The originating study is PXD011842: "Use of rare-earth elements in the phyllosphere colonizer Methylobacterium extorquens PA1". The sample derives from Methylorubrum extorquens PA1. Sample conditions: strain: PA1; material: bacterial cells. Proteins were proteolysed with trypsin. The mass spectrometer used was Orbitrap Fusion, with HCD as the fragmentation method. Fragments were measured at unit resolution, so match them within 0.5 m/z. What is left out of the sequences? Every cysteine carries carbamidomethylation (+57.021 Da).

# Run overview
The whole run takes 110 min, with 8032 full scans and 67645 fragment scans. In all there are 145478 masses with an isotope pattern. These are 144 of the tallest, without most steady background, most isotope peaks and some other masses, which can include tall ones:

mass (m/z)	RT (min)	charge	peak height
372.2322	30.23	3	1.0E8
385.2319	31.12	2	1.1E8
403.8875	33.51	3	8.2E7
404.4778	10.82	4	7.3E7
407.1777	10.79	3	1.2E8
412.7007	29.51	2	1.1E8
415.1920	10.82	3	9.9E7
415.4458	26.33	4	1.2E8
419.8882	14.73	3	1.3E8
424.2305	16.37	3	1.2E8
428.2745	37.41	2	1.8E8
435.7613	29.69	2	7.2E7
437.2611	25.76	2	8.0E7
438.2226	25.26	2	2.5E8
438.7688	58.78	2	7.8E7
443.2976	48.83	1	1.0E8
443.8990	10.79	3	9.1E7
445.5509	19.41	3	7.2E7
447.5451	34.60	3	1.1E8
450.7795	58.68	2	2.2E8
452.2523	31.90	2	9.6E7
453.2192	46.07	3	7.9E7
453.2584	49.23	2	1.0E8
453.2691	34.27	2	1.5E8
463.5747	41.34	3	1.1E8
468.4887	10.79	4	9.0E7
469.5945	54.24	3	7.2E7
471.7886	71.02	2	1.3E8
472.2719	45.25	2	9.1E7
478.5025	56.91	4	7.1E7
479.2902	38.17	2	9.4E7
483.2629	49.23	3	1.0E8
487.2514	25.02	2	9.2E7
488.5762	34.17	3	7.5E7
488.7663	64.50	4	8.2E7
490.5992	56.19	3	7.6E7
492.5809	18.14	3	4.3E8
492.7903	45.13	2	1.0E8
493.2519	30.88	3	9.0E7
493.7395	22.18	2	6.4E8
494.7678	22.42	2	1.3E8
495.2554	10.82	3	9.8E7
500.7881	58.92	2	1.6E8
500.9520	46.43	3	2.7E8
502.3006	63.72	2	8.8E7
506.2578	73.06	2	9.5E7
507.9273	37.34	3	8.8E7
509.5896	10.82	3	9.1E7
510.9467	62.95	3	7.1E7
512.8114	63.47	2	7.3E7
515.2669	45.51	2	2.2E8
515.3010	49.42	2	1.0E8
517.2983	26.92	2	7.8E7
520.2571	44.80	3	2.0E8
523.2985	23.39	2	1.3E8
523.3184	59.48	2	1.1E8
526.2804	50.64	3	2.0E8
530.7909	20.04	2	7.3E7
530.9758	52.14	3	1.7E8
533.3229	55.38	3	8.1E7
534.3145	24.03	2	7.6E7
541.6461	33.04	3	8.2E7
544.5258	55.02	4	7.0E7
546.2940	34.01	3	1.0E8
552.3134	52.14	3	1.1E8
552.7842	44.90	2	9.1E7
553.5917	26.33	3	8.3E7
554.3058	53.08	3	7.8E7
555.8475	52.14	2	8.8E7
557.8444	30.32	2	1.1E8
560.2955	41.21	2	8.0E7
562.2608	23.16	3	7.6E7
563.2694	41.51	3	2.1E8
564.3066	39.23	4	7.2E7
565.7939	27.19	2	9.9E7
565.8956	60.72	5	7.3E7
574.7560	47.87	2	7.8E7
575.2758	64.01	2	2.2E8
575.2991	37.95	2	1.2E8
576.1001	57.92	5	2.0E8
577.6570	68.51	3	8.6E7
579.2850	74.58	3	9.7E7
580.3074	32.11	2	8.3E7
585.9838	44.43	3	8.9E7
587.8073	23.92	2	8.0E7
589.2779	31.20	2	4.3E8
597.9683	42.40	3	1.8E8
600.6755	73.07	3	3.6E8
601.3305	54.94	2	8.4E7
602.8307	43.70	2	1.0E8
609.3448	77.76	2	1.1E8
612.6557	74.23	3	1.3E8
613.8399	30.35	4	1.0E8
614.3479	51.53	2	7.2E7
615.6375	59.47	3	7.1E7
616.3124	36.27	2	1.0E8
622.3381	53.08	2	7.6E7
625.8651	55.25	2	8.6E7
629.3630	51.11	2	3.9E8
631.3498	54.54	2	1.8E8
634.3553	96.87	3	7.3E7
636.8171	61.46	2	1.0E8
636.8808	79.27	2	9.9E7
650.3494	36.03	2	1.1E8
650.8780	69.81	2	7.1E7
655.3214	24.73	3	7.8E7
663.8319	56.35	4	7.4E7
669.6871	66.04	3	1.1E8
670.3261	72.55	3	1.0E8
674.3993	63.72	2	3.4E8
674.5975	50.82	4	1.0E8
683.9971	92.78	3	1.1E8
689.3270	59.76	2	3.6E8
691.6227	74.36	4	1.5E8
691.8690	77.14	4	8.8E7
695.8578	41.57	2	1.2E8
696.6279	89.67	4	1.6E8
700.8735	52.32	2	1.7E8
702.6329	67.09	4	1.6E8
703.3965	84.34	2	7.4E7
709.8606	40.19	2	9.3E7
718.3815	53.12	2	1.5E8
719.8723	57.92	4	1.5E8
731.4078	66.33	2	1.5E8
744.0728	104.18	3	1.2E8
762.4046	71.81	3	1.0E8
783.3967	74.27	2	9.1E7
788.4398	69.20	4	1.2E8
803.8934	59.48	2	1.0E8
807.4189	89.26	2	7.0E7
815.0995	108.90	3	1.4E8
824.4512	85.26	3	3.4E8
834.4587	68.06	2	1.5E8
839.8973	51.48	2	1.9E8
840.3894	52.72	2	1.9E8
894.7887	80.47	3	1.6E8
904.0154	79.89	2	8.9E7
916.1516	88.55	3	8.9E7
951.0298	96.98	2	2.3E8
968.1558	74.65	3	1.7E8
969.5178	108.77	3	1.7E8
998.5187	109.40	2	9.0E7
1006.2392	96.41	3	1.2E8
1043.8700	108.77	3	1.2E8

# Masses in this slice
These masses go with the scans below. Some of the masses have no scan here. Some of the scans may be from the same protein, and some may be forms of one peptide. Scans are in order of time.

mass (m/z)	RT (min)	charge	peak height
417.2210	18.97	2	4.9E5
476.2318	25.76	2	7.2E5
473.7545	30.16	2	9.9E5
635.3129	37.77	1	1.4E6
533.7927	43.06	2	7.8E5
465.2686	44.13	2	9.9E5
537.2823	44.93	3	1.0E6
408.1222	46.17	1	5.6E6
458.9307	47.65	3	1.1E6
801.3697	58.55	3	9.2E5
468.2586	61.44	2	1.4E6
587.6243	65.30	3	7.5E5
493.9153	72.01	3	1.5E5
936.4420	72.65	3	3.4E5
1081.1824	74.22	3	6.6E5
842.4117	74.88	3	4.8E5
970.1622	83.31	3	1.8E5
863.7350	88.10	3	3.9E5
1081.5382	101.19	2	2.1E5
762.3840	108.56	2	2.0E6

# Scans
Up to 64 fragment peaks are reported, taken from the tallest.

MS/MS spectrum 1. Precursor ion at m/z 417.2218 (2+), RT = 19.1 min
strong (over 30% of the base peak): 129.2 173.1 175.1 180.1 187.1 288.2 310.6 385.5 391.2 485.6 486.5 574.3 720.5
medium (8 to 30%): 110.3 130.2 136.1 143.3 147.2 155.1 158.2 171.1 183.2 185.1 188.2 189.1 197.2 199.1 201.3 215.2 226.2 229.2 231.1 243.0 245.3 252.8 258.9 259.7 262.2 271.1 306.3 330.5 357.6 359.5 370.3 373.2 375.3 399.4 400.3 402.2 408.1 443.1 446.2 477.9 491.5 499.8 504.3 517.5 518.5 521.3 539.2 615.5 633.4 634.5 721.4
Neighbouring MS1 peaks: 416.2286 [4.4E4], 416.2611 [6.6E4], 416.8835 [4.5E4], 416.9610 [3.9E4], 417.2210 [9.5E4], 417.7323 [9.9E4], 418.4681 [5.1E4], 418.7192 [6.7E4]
Peak labels:
| m/z | ion |
|---|---|
| 175.1 | y1 +R |
| 262.2 | y2 +S |
| 391.2 | y3 +E |
| 504.3 | y4 +L |
| 252.8 | y4^2+ |
| 633.4 | y5 +E |
| 720.5 | y6 +S |
| 201.3 | b2 +LS |
| 373.2 | y3-H2O |
| 183.2 | b2-H2O |
| 173.1 | a2 |
| 408.1 | p-H2O^2+ |
| 721.4 | y6 iso1 |
First choice: LSELESR - 99%
Source protein: DNA topoisomerase 4 subunit A (parC, A0A1S1P850, Methylorubrum extorquens)

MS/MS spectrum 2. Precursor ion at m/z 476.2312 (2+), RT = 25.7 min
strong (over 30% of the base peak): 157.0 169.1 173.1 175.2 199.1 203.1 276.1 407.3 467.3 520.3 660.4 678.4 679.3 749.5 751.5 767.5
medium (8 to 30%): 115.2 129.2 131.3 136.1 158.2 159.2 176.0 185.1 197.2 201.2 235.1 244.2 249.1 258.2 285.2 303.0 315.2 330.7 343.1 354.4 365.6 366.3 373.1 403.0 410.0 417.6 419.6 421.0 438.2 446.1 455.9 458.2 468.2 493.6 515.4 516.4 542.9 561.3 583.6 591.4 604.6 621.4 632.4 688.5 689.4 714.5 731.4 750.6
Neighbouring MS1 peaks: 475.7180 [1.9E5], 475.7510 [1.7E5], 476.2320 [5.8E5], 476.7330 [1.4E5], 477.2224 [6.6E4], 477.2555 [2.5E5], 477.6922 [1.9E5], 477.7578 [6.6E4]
Peak labels:
| m/z | ion |
|---|---|
| 175.2 | y1 +R |
| 276.1 | y2 +T |
| 407.3 | y3 +M |
| 520.3 | y4 +L |
| 621.4 | y5 +T |
| 678.4 | y6 +G |
| 749.5 | y7 +A |
| 203.1 | b2 +SD |
| 157.0 | y1-H2O |
| 258.2 | y2-H2O |
| 185.1 | b2-H2O |
| 467.3 | p-H2O^2+ |
| 750.6 | y7 iso1 |
First choice: SDAGTLMTR - 99%
Source protein: DNA topoisomerase 4 subunit A (parC, A0A1S1P850, Methylorubrum extorquens)

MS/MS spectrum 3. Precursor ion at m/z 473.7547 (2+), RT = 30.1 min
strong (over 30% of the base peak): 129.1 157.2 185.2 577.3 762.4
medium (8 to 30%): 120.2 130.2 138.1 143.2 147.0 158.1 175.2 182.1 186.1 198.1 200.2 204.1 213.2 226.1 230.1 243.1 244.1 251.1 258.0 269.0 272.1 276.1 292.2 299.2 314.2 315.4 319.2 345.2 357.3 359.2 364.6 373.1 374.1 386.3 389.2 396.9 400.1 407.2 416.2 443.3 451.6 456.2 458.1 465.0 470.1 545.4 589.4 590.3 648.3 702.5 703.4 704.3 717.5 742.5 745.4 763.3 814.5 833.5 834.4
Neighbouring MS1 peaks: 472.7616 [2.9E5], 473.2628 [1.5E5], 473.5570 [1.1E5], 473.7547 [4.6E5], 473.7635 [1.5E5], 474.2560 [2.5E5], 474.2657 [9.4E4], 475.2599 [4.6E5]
Peak labels:
| m/z | ion |
|---|---|
| 147.0 | y1 +K |
| 276.1 | y2 +E |
| 389.2 | y3 +L |
| 577.3 | y5 +GM |
| 648.3 | y6 +A |
| 762.4 | y7 +N |
| 833.5 | y8 +A |
| 185.2 | b2 +LA |
| 299.2 | b3 +N |
| 129.1 | y1-H2O |
| 745.4 | y7-NH3 |
| 157.2 | a2 |
| 465.0 | p-H2O^2+ |
| 763.3 | y7 iso1 |
| 834.4 | y8 iso1 |
First choice: LANAGMLEK - 99%
Source protein: DNA topoisomerase 4 subunit A (parC, A0A1S1P850, Methylorubrum extorquens)

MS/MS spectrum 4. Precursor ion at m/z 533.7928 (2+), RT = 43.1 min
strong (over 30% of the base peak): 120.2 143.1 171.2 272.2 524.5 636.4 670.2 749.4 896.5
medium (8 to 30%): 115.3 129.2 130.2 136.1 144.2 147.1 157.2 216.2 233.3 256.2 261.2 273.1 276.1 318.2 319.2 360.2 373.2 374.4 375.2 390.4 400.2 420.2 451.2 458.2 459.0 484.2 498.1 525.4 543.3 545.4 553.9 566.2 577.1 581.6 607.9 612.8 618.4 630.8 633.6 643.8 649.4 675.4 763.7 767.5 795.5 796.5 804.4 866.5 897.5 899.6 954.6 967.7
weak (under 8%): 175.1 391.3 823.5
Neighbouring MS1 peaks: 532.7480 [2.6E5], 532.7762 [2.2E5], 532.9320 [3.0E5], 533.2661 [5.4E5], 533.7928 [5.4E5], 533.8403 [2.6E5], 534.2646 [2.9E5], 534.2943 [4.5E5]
Peak labels:
| m/z | ion |
|---|---|
| 147.1 | y1 +K |
| 420.2 | y4 +TTA |
| 636.4 | y6 +SE |
| 749.4 | y7 +L |
| 896.5 | y8 +F |
| 967.7 | y9 +A |
| 171.2 | b2 +VA |
| 318.2 | b3 +F |
| 129.2 | y1-H2O |
| 130.2 | y1-NH3 |
| 143.1 | a2 |
| 524.5 | p-H2O^2+ |
| 120.2 | immonium F |
| 897.5 | y8 iso1 |
First choice: VAFLSETTAK - 99%
Source protein: DNA topoisomerase 4 subunit A (parC, A0A1S1P850, Methylorubrum extorquens)

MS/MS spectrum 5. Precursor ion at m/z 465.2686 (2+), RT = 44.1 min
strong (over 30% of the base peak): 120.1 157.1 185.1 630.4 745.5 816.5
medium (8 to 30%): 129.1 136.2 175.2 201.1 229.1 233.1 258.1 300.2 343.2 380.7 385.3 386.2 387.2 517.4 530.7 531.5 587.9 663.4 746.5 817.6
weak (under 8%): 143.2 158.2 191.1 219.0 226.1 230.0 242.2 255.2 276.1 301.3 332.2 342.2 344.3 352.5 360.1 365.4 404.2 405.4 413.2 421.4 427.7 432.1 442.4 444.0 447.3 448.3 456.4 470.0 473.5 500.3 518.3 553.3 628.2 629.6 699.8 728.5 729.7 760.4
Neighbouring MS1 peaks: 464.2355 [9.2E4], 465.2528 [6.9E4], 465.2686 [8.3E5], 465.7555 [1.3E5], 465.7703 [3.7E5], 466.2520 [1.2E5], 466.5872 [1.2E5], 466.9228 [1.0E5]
Peak labels:
| m/z | ion |
|---|---|
| 276.1 | y2 +EK |
| 404.2 | y3 +Q |
| 517.4 | y4 +L |
| 630.4 | y5 +L |
| 745.5 | y6 +D |
| 816.5 | y7 +A |
| 185.1 | b2 +LA |
| 300.2 | b3 +D |
| 413.2 | b4 +L |
| 129.1 | y1-H2O |
| 258.1 | y2-H2O |
| 386.2 | y3-H2O |
| 387.2 | y3-NH3 |
| 500.3 | y4-NH3 |
| 728.5 | y6-NH3 |
| 157.1 | a2 |
| 385.3 | a4 |
| 518.3 | y4 iso1 |
| 746.5 | y6 iso1 |
| 817.6 | y7 iso1 |
First choice: LADLLQEK - 99%
Source protein: DNA topoisomerase 4 subunit A (parC, A0A1S1P850, Methylorubrum extorquens)

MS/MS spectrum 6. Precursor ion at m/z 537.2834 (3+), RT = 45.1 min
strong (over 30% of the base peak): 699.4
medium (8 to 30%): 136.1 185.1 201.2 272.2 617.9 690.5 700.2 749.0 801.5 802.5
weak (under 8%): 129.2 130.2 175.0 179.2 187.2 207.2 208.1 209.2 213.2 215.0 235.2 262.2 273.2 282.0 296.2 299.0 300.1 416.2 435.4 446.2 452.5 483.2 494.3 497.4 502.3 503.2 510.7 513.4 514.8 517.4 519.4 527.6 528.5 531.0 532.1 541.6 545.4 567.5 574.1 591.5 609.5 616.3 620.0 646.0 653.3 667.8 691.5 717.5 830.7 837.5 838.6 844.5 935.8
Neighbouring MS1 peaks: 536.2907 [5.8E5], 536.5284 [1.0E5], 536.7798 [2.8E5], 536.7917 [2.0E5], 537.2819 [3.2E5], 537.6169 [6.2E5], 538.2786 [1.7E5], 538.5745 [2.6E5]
Peak labels:
| m/z | ion |
|---|---|
| 175.0 | y1 +R |
| 435.4 | y3 +PY |
| 446.2 | y7^2+ |
| 567.5 | y9^2+ +LE |
| 617.9 | y10^2+ +T |
| 699.4 | y11^2+ +Y |
| 749.0 | y12^2+ +V |
| 213.2 | b2 +LV |
| 690.5 | y11-H2O^2+ |
| 185.1 | a2 |
| 136.1 | immonium Y |
First choice: LVYTLENADRPYR - 99%
Source protein: histidine kinase (TK0001_1352, A0A2N9AKS2, Methylorubrum extorquens)

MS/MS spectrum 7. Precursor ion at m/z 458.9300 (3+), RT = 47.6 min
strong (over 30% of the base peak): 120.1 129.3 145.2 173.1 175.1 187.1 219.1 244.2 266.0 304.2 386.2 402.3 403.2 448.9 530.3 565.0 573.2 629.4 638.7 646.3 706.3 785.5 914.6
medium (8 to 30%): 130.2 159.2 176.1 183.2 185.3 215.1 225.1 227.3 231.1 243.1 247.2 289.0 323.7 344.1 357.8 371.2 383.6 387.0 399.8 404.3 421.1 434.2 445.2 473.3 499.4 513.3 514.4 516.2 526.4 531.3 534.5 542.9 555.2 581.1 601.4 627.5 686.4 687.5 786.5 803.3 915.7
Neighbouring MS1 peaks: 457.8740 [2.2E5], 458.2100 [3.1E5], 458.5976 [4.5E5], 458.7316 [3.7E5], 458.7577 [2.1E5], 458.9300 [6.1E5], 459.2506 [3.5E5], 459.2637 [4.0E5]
Peak labels:
| m/z | ion |
|---|---|
| 175.1 | y1 +R |
| 289.0 | y3 +GG |
| 145.2 | y3^2+ |
| 386.2 | y4 +P |
| 499.4 | y5 +L |
| 627.5 | y6 +K |
| 357.8 | y7^2+ +S |
| 785.5 | y8 +A |
| 914.6 | y9 +E |
| 514.4 | y10^2+ +I |
| 565.0 | y11^2+ +T |
| 638.7 | y12^2+ +F |
| 247.2 | b2 +VF |
| 215.1 | y2-NH3 |
| 219.1 | a2 |
| 120.1 | immonium F |
| 387.0 | y4 iso1 |
| 786.5 | y8 iso1 |
| 915.7 | y9 iso1 |
First choice: VFTIEASKLPGGR - 50%; or VFTLEASKLPGGR - 50%
The I/L forms fit the peaks equally well.
Source protein: DNA topoisomerase 4 subunit A (parC, A0A1S1P850, Methylorubrum extorquens)

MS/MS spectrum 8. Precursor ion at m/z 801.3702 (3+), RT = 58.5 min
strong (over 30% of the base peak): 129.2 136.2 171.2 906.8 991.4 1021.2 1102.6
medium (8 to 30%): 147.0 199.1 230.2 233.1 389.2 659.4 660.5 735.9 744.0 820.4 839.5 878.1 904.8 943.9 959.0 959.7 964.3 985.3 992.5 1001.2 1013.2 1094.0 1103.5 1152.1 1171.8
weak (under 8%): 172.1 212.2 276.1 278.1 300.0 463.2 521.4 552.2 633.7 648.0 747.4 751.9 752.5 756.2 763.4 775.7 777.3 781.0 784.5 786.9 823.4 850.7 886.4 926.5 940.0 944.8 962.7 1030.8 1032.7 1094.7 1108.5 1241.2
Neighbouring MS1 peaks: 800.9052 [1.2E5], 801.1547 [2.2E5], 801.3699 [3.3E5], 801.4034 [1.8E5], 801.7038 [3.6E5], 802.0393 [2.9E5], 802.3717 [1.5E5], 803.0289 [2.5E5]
Peak labels:
| m/z | ion |
|---|---|
| 147.0 | y1 +K |
| 991.4 | y9 |
| 648.0 | y11^2+ +FR |
| 820.4 | y14^2+ +ESE |
| 878.1 | y15^2+ +D |
| 906.8 | y16^2+ +G |
| 964.3 | y17^2+ +D |
| 1021.2 | y18^2+ +N |
| 1102.6 | y19^2+ +Y |
| 1152.1 | y20^2+ +V |
| 199.1 | b2 +VV |
| 763.4 | b7 |
| 1108.5 | b10 +ESE |
| 784.5 | b14^2+ |
| 129.2 | y1-H2O |
| 171.2 | a2 |
| 136.2 | immonium Y |
| 992.5 | y9 iso1 |
First choice: VVYNDGDESEFRGVNLCDVSK - 99%
Source protein: Argininosuccinate lyase (KEC54_03350, A0AAX3WIJ0, Methylorubrum extorquens)

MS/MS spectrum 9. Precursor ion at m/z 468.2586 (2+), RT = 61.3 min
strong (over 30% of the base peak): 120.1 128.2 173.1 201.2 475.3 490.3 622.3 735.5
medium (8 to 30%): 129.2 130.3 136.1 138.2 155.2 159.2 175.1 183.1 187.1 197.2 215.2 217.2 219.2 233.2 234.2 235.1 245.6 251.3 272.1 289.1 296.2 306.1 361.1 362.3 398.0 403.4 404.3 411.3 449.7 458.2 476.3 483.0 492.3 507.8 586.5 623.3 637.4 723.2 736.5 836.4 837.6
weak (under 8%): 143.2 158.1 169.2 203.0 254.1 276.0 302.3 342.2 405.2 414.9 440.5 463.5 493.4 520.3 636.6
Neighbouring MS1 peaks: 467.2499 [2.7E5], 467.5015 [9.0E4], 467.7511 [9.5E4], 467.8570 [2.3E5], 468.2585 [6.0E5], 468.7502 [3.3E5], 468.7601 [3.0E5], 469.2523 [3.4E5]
Peak labels:
| m/z | ion |
|---|---|
| 175.1 | y1 +R |
| 289.1 | y2 +N |
| 475.3 | y3 +W |
| 622.3 | y4 +F |
| 735.5 | y5 +L |
| 836.4 | y6 +T |
| 201.2 | b2 +VT |
| 158.1 | y1-NH3 |
| 272.1 | y2-NH3 |
| 458.2 | y3-NH3 |
| 183.1 | b2-H2O |
| 296.2 | b3-H2O |
| 173.1 | a2 |
| 120.1 | immonium F |
| 159.2 | immonium W |
| 476.3 | y3 iso1 |
| 623.3 | y4 iso1 |
| 736.5 | y5 iso1 |
First choice: VTLFWNR - 99%
Source protein: Argininosuccinate lyase (KEC54_03350, A0AAX3WIJ0, Methylorubrum extorquens)

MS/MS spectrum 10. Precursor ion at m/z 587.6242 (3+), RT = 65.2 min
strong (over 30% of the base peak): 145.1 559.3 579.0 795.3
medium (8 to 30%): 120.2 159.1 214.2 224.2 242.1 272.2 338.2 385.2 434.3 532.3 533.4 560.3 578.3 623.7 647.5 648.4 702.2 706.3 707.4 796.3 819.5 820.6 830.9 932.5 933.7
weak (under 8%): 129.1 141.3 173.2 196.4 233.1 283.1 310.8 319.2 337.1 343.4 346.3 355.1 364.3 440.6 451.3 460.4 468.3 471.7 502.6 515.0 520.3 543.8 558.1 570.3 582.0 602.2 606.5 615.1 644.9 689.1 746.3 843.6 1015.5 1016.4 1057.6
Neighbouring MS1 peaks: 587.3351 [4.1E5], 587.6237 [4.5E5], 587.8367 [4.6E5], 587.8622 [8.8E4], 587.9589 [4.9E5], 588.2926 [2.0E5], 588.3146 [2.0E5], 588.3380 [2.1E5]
Peak labels: none made
First choice: unidentified

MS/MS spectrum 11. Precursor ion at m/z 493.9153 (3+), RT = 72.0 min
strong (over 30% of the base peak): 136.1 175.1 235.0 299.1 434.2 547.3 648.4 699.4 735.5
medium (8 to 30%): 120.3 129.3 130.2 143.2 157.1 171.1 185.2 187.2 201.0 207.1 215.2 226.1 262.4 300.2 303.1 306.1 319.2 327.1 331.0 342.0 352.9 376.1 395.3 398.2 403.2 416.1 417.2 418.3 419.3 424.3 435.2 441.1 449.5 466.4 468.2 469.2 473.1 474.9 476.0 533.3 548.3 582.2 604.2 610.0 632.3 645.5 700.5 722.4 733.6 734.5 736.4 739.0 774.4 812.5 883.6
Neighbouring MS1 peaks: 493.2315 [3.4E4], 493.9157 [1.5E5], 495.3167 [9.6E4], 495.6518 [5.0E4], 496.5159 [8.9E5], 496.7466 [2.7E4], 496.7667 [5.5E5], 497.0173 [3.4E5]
Peak labels:
| m/z | ion |
|---|---|
| 175.1 | y1 +R |
| 303.1 | y2 +Q |
| 434.2 | y3 +M |
| 547.3 | y4 +I |
| 648.4 | y5 +T |
| 735.5 | y6 +S |
| 327.1 | b2 +YY |
| 398.2 | b3 +A |
| 632.3 | b5 +YA |
| 157.1 | y1-H2O |
| 299.1 | a2 |
| 136.1 | immonium Y |
| 435.2 | y3 iso1 |
| 548.3 | y4 iso1 |
| 736.4 | y6 iso1 |
First choice: YYAYALSTIMQR - 99%
Source protein: DNA topoisomerase 4 subunit A (parC, A0A1S1P850, Methylorubrum extorquens)

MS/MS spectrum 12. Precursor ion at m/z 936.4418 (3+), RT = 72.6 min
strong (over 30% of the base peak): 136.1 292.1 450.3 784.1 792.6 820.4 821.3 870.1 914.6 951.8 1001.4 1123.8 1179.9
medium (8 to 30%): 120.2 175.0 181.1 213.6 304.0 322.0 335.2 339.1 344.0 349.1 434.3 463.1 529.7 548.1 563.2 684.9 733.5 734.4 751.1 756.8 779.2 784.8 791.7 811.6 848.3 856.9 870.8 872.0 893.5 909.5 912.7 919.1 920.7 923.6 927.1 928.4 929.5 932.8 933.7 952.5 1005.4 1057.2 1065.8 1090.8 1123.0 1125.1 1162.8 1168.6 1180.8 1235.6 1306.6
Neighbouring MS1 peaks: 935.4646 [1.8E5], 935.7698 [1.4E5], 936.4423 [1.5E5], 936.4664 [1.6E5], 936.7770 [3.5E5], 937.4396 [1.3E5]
Peak labels:
| m/z | ion |
|---|---|
| 335.2 | y3 +MGK |
| 434.3 | y4 +V |
| 734.4 | y7 +GQD |
| 920.7 | y8 +W |
| 463.1 | y12^3+ |
| 820.4 | y15^2+ +GPV |
| 870.1 | y16^2+ +V |
| 951.8 | y17^2+ +Y |
| 1001.4 | y18^2+ +V |
| 1123.0 | y20^2+ +DE |
| 1179.9 | y21^2+ +I |
| 322.0 | b3 +TGY |
| 450.3 | b4 +Q |
| 563.2 | b5 +I |
| 1168.6 | b10 |
| 304.0 | b3-H2O |
| 1065.8 | y19^2+ or b19^2+ |
| 136.1 | immonium Y |
First choice: TGYQIDEVYVGPVNQSHWGQDVMGK - 99%
Source protein: Argininosuccinate lyase (KEC54_03350, A0AAX3WIJ0, Methylorubrum extorquens)

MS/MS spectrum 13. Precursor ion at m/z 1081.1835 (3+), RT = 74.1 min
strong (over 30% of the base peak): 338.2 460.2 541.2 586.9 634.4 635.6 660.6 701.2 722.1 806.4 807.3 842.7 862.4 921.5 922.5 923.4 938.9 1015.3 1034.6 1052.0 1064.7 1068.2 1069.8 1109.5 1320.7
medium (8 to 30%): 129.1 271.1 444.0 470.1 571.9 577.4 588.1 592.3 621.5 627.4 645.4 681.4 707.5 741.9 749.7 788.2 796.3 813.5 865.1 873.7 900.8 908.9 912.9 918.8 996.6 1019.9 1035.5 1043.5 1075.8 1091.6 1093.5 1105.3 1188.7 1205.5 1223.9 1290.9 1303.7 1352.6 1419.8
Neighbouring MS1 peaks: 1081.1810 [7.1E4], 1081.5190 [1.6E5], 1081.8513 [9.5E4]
Peak labels:
| m/z | ion |
|---|---|
| 338.2 | y2 +YR |
| 577.4 | y5 +PAA |
| 634.4 | y6 +G |
| 806.4 | y8 +GD |
| 921.5 | y9 +D |
| 1034.6 | y10 +I |
| 1205.5 | y12 +GN |
| 1352.6 | y13 +F |
| 1290.9 | y24^2+ |
| 1043.5 | y29^3+ |
| 1109.5 | b9 |
| 660.6 | b11^2+ +PL |
| 1091.6 | b9-H2O |
| 1188.7 | b10-H2O or y12-NH3 |
| 807.3 | y8 iso1 |
| 922.5 | y9 iso1 |
| 1035.5 | y10 iso1 |
First choice: LSQDFAQRYPLVDGQGNFGNIDGDGPAAYR - 90%
Source protein: DNA topoisomerase 4 subunit A (parC, A0A1S1P850, Methylorubrum extorquens)

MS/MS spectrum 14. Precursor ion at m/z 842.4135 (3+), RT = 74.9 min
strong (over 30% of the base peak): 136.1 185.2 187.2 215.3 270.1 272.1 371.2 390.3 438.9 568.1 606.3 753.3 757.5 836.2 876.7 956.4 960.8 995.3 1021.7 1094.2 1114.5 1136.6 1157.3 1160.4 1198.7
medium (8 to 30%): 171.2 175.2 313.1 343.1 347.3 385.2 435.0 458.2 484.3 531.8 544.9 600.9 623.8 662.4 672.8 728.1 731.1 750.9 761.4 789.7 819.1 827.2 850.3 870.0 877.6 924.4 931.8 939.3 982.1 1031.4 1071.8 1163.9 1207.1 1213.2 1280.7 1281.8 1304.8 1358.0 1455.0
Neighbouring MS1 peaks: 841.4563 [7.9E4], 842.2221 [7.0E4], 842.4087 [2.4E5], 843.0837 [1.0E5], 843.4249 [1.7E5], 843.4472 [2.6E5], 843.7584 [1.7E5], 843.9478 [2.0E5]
Peak labels:
| m/z | ion |
|---|---|
| 175.2 | y1 +R |
| 458.2 | y4 +ALV |
| 728.1 | y13^2+ |
| 870.0 | y15^2+ +FH |
| 956.4 | y17^2+ +GD |
| 1021.7 | y18^2+ +M |
| 1157.3 | y21^2+ +GDV |
| 1207.1 | y22^2+ +V |
| 270.1 | b3 +IVG |
| 385.2 | b4 +D |
| 484.3 | b5 +V |
| 672.8 | b13-H2O^2+ |
| 185.2 | a2 |
| 136.1 | immonium Y |
First choice: IVGDVMGDFHPHGDQAIYDALVR - 99%
Source protein: DNA topoisomerase 4 subunit A (parC, A0A1S1P850, Methylorubrum extorquens)

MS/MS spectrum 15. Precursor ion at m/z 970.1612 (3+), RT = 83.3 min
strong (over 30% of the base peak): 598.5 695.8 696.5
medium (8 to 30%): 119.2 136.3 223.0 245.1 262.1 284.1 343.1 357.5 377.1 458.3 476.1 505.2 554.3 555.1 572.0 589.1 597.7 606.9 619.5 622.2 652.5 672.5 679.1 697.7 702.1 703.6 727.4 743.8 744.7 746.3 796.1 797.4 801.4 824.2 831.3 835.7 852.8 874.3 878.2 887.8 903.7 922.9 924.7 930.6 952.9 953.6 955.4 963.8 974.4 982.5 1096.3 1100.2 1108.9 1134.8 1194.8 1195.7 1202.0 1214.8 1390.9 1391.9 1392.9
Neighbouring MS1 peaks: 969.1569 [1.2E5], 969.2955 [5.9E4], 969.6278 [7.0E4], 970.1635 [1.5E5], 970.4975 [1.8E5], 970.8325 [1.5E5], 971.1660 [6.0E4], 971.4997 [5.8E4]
Peak labels:
| m/z | ion |
|---|---|
| 554.3 | y11^2+ |
| 1194.8 | y12 +S |
| 1390.9 | y14 +PV |
| 695.8 | y14^2+ |
| 796.1 | y16^2+ +TV |
| 924.7 | y18^2+ +EQ |
| 974.4 | y19^2+ +V |
| 377.1 | b3 +TCD |
| 831.3 | b7-H2O |
| 262.1 | y2 or b2 |
| 1195.7 | y12 iso1 |
| 1391.9 | y14 iso1 |
First choice: TCDETIELVEQTVPVSPASHGLVLASR - 90%
Source protein: GNAT family N-acetyltransferase (KEC54_09205, A0AAX3WJD0, Methylorubrum extorquens)

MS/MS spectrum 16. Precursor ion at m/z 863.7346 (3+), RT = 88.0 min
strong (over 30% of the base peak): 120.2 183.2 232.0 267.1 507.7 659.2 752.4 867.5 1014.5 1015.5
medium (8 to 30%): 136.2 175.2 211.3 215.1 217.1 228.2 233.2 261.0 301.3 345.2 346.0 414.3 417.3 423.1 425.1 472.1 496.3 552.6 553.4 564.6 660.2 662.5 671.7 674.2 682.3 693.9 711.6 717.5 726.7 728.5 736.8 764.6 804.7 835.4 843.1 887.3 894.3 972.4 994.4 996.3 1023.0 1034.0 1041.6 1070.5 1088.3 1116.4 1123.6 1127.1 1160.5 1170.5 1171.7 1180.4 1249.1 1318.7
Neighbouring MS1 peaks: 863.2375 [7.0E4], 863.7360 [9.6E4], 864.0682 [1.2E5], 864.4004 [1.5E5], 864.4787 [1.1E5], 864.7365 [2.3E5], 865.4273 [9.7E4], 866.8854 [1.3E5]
Peak labels: none made
First choice: no reliable match

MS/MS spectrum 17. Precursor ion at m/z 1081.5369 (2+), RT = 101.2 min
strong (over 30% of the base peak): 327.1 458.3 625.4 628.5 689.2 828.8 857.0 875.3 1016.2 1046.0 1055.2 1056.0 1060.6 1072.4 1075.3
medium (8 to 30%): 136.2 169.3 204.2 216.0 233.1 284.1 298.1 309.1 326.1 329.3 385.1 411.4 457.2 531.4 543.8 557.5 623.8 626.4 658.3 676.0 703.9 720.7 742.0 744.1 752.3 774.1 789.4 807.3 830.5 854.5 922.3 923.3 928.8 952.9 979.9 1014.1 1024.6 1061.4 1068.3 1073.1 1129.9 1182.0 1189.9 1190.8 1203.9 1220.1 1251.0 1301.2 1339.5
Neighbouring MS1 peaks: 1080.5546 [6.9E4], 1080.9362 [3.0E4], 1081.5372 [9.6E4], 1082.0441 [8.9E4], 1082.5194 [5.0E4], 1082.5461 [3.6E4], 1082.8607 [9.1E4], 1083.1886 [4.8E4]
Peak labels:
| m/z | ion |
|---|---|
| 458.3 | y3 +PWR |
| 628.5 | y5 +GL |
| 828.8 | y7 +AE |
| 1189.9 | y10 +FTL |
| 216.0 | b2 +QS |
| 457.2 | b4 +QL |
| 625.4 | b6-H2O |
| 1072.4 | p-H2O^2+ |
| 1190.8 | y10 iso1 |
First choice: QSQLADACVFTLAEGLPWR - 90%
Source protein: DNA topoisomerase 4 subunit A (parC, A0A1S1P850, Methylorubrum extorquens)

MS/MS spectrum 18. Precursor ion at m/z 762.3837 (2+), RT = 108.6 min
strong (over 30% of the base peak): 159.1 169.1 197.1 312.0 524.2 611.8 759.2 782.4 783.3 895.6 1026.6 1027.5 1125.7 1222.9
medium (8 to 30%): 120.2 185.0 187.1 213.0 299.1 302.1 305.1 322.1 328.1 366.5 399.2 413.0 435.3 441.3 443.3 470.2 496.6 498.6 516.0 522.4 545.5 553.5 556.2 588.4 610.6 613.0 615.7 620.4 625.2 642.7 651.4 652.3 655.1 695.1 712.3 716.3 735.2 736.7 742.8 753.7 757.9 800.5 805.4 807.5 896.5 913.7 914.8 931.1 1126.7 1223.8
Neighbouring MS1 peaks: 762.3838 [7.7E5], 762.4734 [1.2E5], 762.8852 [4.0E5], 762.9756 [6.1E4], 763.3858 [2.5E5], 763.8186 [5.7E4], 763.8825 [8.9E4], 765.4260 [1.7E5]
Peak labels:
| m/z | ion |
|---|---|
| 322.1 | y2 +FR |
| 435.3 | y3 +L |
| 522.4 | y4 +S |
| 651.4 | y5 +E |
| 782.4 | y6 +M |
| 895.6 | y7 +L |
| 1026.6 | y8 +M |
| 1125.7 | y9 +V |
| 1222.9 | y10 +P |
| 611.8 | y10^2+ |
| 187.1 | b2 +SV |
| 302.1 | b3 +D |
| 399.2 | b4 +P |
| 169.1 | b2-H2O |
| 159.1 | a2 |
| 470.2 | a5 |
| 753.7 | p-H2O^2+ |
| 120.2 | immonium F |
| 652.3 | y5 iso1 |
| 783.3 | y6 iso1 |
| 896.5 | y7 iso1 |
| 1027.5 | y8 iso1 |
| 1126.7 | y9 iso1 |
| 1223.8 | y10 iso1 |
First choice: SVDPVMLMESLFR - 99%
Source protein: DNA topoisomerase 4 subunit A (parC, A0A1S1P850, Methylorubrum extorquens)

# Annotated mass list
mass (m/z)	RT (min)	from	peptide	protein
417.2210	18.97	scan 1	LSELESR	parC
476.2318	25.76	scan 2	SDAGTLMTR	parC
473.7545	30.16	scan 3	LANAGMLEK	parC
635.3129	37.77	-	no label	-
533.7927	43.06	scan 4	VAFLSETTAK	parC
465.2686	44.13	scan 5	LADLLQEK	parC
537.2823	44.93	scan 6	LVYTLENADRPYR	histidine kinase (A0A2N9AKS2)
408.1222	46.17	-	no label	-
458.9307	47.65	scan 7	VFTIEASKLPGGR (I or L uncertain)	parC
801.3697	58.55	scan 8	VVYNDGDESEFRGVNLCDVSK	Argininosuccinate lyase (A0AAX3WIJ0)
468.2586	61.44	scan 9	VTLFWNR	Argininosuccinate lyase (A0AAX3WIJ0)
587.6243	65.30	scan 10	no label	-
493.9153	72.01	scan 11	YYAYALSTIMQR	parC
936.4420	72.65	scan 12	TGYQIDEVYVGPVNQSHWGQDVMGK	Argininosuccinate lyase (A0AAX3WIJ0)
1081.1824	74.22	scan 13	LSQDFAQRYPLVDGQGNFGNIDGDGPAAYR	parC
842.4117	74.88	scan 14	IVGDVMGDFHPHGDQAIYDALVR	parC
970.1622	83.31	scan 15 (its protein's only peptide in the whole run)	TCDETIELVEQTVPVSPASHGLVLASR	GNAT family N-acetyltransferase (A0AAX3WJD0) (rests on one peptide)
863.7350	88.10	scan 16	no label	-
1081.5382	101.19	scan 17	QSQLADACVFTLAEGLPWR	parC
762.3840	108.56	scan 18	SVDPVMLMESLFR	parC

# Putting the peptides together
- Scans 1, 2, 3, 4, 5, 7, 11, 13, 14, 17 and 18: 11 peptides of DNA topoisomerase 4 subunit A (parC, A0A1S1P850, Methylorubrum extorquens). These scans cover residues 26-37, 74-126, 282-289, 315-334, 549-558, 568-580, 690-708, 716-724 and 730-738 of its 748 residues.
- Scans 8, 9 and 12: 3 peptides of Argininosuccinate lyase (KEC54_03350, A0AAX3WIJ0, Methylorubrum extorquens). These scans cover residues 35-59 and 85-112 of its 122 residues.